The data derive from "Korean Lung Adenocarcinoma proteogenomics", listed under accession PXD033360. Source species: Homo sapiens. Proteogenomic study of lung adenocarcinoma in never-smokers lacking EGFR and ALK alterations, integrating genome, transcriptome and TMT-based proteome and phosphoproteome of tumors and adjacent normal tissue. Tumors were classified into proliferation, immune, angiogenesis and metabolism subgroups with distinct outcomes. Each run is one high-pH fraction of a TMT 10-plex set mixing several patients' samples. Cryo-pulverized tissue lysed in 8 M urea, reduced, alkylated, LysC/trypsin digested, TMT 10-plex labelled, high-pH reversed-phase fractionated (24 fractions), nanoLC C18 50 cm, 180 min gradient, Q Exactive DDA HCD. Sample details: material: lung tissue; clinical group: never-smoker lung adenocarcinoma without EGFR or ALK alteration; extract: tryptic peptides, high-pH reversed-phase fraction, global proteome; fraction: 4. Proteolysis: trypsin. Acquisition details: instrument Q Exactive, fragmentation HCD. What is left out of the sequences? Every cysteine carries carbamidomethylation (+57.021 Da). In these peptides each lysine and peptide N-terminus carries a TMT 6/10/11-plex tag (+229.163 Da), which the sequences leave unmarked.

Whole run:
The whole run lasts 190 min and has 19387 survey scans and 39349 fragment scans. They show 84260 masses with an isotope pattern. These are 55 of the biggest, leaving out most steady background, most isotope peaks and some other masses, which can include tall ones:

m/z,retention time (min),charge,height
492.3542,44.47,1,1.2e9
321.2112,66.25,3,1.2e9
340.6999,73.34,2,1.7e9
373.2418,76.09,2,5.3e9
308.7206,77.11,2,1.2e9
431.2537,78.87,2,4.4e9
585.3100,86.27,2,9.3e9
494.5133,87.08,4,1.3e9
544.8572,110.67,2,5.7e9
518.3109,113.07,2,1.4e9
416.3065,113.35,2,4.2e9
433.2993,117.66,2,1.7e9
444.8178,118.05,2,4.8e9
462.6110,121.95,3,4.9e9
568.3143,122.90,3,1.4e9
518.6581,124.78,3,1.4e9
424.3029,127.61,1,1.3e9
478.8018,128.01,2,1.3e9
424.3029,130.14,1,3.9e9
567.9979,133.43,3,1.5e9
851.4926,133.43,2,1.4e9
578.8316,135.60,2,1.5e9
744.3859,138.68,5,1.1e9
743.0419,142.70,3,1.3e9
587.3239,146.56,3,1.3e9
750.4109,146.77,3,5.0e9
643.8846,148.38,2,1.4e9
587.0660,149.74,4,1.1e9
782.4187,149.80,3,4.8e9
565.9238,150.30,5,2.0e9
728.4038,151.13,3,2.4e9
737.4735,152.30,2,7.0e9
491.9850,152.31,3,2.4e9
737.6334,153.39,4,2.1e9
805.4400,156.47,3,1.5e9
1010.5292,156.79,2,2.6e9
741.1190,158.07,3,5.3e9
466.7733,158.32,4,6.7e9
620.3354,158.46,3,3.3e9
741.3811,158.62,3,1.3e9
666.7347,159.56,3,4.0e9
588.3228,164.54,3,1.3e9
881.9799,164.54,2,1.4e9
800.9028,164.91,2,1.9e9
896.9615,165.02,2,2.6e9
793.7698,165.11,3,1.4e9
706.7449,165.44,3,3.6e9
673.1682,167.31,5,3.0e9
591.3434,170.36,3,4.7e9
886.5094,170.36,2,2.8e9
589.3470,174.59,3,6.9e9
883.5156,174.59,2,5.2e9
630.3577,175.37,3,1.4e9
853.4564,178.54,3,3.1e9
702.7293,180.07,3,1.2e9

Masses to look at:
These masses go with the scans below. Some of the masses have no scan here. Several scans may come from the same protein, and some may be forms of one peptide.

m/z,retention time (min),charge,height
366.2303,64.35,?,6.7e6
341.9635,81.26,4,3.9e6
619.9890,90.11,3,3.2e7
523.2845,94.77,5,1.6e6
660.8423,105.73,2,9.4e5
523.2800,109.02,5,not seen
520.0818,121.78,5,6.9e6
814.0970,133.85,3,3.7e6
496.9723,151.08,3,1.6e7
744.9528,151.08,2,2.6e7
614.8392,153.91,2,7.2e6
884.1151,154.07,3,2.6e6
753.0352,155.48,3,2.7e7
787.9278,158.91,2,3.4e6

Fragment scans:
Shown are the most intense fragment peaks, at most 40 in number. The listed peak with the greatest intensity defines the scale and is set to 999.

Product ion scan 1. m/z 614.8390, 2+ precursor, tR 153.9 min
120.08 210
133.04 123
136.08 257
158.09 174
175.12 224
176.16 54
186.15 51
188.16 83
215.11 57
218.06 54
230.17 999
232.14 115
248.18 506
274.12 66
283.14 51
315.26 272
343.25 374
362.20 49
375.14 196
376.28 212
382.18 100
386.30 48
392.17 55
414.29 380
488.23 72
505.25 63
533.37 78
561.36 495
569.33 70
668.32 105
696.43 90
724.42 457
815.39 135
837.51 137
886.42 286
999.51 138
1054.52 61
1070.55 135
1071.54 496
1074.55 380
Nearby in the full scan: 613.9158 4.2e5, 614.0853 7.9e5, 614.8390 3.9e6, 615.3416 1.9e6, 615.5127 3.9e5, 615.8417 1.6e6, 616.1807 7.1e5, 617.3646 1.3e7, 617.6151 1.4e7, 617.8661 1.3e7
Proposed peptide: LAFYLCGR - secure
Protein: ARF GTPase-activating protein GIT1 (GIT1, Q9Y2X7) (or a close relative)
Peak assignments: 120.08: immonium F, 133.04: immonium C(cam), 136.08: immonium Y, 158.09: y1-NH3+, 175.12: y1+, 215.11: y2-NH3+, 218.06: int CG, 230.17: intact tag, 232.14: y2+, 274.12: int LC, 315.26: a1+, 343.25: b1+, 375.14: y3-NH3+, 382.18: int AFY, 386.30: a2+, 392.17: y3+, 414.29: b2+, 488.23: y4-NH3+, 505.25: y4+, 533.37: a3+, 561.36: b3+, 668.32: y5+, 696.43: a4+, 724.42: b4+, 815.39: y6+, 837.51: b5+, 886.42: y7+

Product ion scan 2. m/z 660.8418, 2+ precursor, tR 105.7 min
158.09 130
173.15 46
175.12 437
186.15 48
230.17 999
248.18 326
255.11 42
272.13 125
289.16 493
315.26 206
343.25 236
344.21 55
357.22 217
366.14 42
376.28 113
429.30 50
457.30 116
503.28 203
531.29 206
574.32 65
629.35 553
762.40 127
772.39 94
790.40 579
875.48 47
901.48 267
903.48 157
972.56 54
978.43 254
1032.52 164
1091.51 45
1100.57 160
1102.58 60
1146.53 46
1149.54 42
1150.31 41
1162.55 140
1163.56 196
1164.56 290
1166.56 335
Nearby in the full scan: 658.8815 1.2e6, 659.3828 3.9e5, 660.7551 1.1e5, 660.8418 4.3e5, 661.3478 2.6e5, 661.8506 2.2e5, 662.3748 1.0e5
Proposed peptide: ICASEIENR - secure
Protein: Rho GTPase-activating protein 29 (ARHGAP29, Q52LW3)
Peak assignments: 158.09: y1-NH3+, 175.12: y1+, 230.17: intact tag, 272.13: y2-NH3+, 289.16: y2+, 315.26: a1+, 343.25: b1+, 503.28: b2+, 531.29: y4+, 574.32: b3+, 762.40: a5+, 772.39: b5-H2O+, 790.40: b5+, 875.48: a6+, 903.48: b6+, 978.43: y8+, 1032.52: b7+

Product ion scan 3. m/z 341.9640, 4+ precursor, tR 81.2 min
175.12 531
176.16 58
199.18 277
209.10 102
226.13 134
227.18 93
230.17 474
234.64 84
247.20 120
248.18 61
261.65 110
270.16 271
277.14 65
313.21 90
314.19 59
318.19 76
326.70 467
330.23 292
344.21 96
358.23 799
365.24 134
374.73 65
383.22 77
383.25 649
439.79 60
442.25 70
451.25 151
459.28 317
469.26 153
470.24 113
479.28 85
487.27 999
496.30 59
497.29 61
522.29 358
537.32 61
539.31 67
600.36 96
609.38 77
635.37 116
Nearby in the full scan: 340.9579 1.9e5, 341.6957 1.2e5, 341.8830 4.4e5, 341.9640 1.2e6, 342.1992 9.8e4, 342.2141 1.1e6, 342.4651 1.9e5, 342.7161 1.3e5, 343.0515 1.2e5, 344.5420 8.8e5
Proposed peptide: QEILLAHRR - secure
Protein: Calcium and integrin-binding protein 1 (CIB1, Q99828)
Peak assignments: 175.12: y1+, 199.18: int IL-CO, 209.10: int AH, 226.13: y3-NH3++, 227.18: int IL, 230.17: intact tag, 234.64: y3++, 261.65: y4-NH3++, 270.16: y4++, 313.21: y2-H2O+, 314.19: y2-NH3+, 318.19: y5-NH3++, 326.70: y5++, 330.23: a1+, 358.23: b1+, 374.73: y6-NH3++, 383.25: y6++, 439.79: y7++, 451.25: y3-NH3+, 459.28: a2+, 469.26: b2-H2O+, 470.24: b2-NH3+, 487.27: b2+, 522.29: y4-NH3+, 539.31: y4+, 600.36: b3+, 635.37: y5-NH3+

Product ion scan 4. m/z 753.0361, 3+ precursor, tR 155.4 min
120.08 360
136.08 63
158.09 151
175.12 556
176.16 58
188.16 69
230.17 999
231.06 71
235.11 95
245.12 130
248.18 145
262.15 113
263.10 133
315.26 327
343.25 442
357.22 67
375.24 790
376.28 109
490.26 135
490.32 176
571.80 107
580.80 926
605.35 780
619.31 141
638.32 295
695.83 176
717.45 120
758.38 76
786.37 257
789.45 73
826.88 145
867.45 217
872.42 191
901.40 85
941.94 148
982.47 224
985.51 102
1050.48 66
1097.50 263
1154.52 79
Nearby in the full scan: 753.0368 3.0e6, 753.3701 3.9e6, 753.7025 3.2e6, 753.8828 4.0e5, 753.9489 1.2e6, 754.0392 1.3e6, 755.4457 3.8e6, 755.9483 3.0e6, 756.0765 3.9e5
Proposed peptide: IFDFDDDGTLNREDLSR - secure
Protein: Calcium and integrin-binding protein 1 (CIB1, Q99828)
Peak assignments: 120.08: immonium F, 158.09: y1-NH3+, 175.12: y1+, 230.17: intact tag, 231.06: int DD, 235.11: int FD-CO, 245.12: y2-NH3+, 262.15: y2+, 263.10: int FD, 315.26: a1+, 343.25: b1+, 357.22: y3-H2O+, 375.24: y3+, 490.26: y4+, 490.32: b2+, 571.80: y10-H2O++, 580.80: y10++, 605.35: b3+, 619.31: y5+, 638.32: y11++, 695.83: y12++, 758.38: y6-NH3+, 826.88: y14++, 867.45: b5+, 872.42: y7-NH3+, 941.94: b14++, 982.47: b6+, 985.51: y8-NH3+, 1097.50: b7+, 1154.52: b8+

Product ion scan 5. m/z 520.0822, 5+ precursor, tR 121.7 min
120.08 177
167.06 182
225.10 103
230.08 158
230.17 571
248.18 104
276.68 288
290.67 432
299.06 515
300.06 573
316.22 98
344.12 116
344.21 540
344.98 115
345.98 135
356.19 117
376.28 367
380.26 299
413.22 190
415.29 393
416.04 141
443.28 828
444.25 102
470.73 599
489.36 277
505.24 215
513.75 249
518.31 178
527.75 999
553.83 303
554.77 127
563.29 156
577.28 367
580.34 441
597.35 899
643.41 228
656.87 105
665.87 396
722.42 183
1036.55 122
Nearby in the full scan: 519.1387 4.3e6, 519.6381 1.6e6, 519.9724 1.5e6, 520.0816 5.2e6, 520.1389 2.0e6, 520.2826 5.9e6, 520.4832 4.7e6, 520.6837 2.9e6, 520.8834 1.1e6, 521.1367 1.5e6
Proposed peptide: NVHMNDNVLHSAFEVGARK - secure
Protein: GDP-L-fucose synthase (GFUS, Q13630)
Peak assignments: 120.08: immonium F, 225.10: int HS, 230.08: int ND, 230.17: intact tag, 290.67: b3++, 316.22: a1+, 344.12: int NDN, 344.21: b1+, 356.19: b4++, 376.28: y1+, 380.26: y5++, 413.22: b5++, 415.29: a2+, 443.28: b2+, 444.25: y10+++, 470.73: b6++, 518.31: y7++, 527.75: b7++, 553.83: y8++, 577.28: b8++, 580.34: b3+, 597.35: y9++, 643.41: y4-NH3+, 656.87: y10-H2O++, 665.87: y10++, 722.42: y11++

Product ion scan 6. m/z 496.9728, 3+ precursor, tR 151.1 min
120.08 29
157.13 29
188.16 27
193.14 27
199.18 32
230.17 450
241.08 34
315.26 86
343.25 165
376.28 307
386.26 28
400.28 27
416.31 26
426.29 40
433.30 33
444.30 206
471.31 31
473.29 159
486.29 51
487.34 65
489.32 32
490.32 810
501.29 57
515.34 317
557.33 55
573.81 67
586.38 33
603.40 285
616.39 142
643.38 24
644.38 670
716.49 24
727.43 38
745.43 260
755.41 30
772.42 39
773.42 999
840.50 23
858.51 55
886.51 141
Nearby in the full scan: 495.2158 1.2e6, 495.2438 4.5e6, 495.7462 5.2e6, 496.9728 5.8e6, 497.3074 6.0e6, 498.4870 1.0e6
Proposed peptide: LTAEELLNK - secure
Protein: AP2-associated protein kinase 1 (AAK1, Q2M2I8)
Peak assignments: 230.17: intact tag, 315.26: a1+, 343.25: b1+, 376.28: y1+, 416.31: a2+, 426.29: b2-H2O+, 444.30: b2+, 473.29: y2-NH3+, 487.34: a3+, 490.32: y2+, 515.34: b3+, 586.38: y3-NH3+, 603.40: y3+, 616.39: a4+, 644.38: b4+, 716.49: y4+, 745.43: a5+, 755.41: b5-H2O+, 773.42: b5+, 858.51: a6+, 886.51: b6+

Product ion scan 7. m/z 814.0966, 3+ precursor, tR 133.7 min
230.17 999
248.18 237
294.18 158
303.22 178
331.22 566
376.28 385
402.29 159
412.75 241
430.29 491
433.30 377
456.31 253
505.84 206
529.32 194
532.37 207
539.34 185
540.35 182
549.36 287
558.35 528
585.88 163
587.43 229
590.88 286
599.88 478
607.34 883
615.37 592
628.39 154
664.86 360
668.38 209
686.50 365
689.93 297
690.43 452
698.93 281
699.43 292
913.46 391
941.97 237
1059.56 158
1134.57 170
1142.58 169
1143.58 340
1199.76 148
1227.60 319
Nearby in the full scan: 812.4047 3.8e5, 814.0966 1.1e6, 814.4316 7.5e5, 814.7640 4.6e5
Proposed peptide: TVQGPPTSDDIFEREYK - secure
Protein: Ornithine aminotransferase, mitochondrial (OAT, P04181)
Peak assignments: 230.17: intact tag, 303.22: a1+, 331.22: b1+, 376.28: y1+, 402.29: a2+, 412.75: y4++, 430.29: b2+, 539.34: y2+, 558.35: b3+, 607.34: y7++, 615.37: b4+, 664.86: y8++, 668.38: y3+, 913.46: y13++, 941.97: y14++, 1227.60: b10+

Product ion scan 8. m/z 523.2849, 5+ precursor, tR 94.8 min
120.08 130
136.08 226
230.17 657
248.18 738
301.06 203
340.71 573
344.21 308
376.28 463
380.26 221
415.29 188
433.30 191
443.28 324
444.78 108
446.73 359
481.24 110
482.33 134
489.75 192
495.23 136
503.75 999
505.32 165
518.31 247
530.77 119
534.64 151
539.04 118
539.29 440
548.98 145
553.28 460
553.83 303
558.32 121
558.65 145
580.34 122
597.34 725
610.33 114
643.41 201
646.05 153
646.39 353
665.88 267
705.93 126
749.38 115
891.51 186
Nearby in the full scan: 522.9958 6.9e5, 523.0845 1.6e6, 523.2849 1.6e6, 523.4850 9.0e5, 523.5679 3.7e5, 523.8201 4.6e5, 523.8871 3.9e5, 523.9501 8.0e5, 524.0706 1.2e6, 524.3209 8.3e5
Compared with scan 5, this peptide measures about 16.01 Da heavier. Shared peaks include scan 5's b2+, b3+, y1+, y5++, y7++, y8++, y9++ and y10++.
Proposed peptide: NVHM[Oxidation]NDNVLHSAFEVGARK - probable
Protein: GDP-L-fucose synthase (GFUS, Q13630)
Peak assignments: 120.08: immonium F, 230.17: intact tag, 344.21: b1+, 376.28: y1+, 380.26: y5++, 415.29: a2+, 443.28: b2+, 444.78: y6++, 518.31: y7++, 553.83: y8++, 580.34: b3+, 597.34: y9++, 643.41: y4-NH3+, 665.88: y10++

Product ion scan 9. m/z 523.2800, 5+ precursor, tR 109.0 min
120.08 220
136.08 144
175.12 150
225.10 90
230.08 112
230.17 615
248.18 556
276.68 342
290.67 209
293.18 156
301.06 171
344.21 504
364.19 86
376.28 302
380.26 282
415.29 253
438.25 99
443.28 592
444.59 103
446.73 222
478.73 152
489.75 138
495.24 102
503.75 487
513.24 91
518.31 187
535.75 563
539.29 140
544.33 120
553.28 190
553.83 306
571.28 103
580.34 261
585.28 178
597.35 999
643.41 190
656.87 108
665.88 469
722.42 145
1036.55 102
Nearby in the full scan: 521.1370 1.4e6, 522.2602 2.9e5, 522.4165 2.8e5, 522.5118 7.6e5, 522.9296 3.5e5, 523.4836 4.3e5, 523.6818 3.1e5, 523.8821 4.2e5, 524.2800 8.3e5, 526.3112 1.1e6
Same precursor as scan 8, but 14 min later. Shared peaks include scan 8's b2+, b3+, y1+, y5++, y7++, y8++, y9++ and y10++.
Proposed peptide: NVHM[Oxidation]NDNVLHSAFEVGARK - secure
Protein: GDP-L-fucose synthase (GFUS, Q13630)
Peak assignments: 120.08: immonium F, 225.10: int HS, 230.08: int ND, 230.17: intact tag, 290.67: b3++, 344.21: b1+, 364.19: b4++, 376.28: y1+, 380.26: y5++, 415.29: a2+, 443.28: b2+, 478.73: b6++, 518.31: y7++, 535.75: b7++, 553.83: y8++, 580.34: b3+, 585.28: b8++, 597.35: y9++, 643.41: y4-NH3+, 656.87: y10-H2O++, 665.88: y10++, 722.42: y11++

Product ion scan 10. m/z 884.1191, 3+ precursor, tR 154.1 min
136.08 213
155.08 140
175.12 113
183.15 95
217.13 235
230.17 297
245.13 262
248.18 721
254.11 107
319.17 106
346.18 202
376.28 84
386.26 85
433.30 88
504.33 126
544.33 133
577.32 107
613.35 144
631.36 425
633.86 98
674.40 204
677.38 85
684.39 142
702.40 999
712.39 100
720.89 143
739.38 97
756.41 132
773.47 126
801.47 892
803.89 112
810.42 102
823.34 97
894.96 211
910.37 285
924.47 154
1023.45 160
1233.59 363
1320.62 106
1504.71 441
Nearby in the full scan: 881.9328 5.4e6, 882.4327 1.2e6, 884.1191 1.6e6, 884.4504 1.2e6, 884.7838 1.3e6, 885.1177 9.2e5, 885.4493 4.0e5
Proposed peptide: GVSASAVPFTPSSPLLSCSQEGSR - secure
Protein: ARF GTPase-activating protein GIT1 (GIT1, Q9Y2X7)
Peak assignments: 175.12: y1+, 217.13: int PF-CO, 230.17: intact tag, 245.13: int PF, 319.17: y3+, 346.18: int PFT, 386.26: b2+, 544.33: b4+, 613.35: b5-H2O+, 631.36: b5+, 674.40: a6+, 684.39: b6-H2O+, 702.40: b6+, 773.47: a7+, 801.47: b7+, 823.34: y7+, 910.37: y8+, 1023.45: y9+, 1233.59: y11+, 1320.62: y12+, 1504.71: y14+

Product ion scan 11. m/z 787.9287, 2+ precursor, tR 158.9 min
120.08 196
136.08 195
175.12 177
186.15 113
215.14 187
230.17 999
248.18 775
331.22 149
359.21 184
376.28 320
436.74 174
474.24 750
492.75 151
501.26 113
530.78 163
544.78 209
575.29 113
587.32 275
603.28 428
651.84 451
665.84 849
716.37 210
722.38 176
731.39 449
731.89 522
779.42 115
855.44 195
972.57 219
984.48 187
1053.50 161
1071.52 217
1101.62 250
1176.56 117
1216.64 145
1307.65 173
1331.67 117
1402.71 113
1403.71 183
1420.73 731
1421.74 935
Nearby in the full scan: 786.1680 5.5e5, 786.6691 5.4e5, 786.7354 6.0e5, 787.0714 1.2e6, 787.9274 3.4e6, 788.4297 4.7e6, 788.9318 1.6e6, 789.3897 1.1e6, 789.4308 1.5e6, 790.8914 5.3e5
Proposed peptide: EDELRESIEII - secure
Protein: Ornithine aminotransferase, mitochondrial (OAT, P04181)
Peak assignments: 230.17: intact tag, 331.22: a1+, 359.21: b1+, 436.74: b5++, 474.24: b2+, 492.75: b6-NH3++, 501.26: b6++, 544.78: b7++, 575.29: a3+, 603.28: b3+, 665.84: b9++, 716.37: b4+, 722.38: b10++, 855.44: b5-NH3+, 972.57: y8+, 984.48: b6-NH3+, 1071.52: b7-NH3+, 1101.62: y9+, 1216.64: y10+

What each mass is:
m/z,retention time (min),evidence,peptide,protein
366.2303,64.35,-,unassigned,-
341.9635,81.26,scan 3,QEILLAHRR,CIB1
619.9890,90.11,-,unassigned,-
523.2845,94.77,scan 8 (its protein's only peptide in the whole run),NVHM[Oxidation]NDNVLHSAFEVGARK,GFUS (rests on one peptide)
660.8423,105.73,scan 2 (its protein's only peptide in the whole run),ICASEIENR,ARHGAP29 (rests on one peptide)
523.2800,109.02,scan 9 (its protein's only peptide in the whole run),NVHM[Oxidation]NDNVLHSAFEVGARK,GFUS (rests on one peptide)
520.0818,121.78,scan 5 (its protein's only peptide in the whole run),NVHMNDNVLHSAFEVGARK,GFUS (rests on one peptide)
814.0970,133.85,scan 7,TVQGPPTSDDIFEREYK,OAT
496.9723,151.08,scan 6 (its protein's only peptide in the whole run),LTAEELLNK,AAK1 (rests on one peptide)
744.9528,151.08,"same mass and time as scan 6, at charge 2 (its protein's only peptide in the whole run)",LTAEELLNK,AAK1 (rests on one peptide)
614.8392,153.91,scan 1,LAFYLCGR,GIT1 (or a close relative)
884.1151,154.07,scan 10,GVSASAVPFTPSSPLLSCSQEGSR,GIT1
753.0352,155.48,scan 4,IFDFDDDGTLNREDLSR,CIB1
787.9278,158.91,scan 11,EDELRESIEII,OAT

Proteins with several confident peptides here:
- Scans 1 and 10: 2 peptides of ARF GTPase-activating protein GIT1 (GIT1, Q9Y2X7). These scans cover residues 230-237 and 559-582 of its 761 residues. 1 of the peptides could also come from a close relative.
- Scans 3 and 4: 2 peptides of Calcium and integrin-binding protein 1 (CIB1, Q99828). These scans cover residues 25-33 and 114-130 of its 191 residues.
- Scans 7 and 11: 2 peptides of Ornithine aminotransferase, mitochondrial (OAT, P04181). These scans cover residues 33-49 and 422-432 of its 439 residues.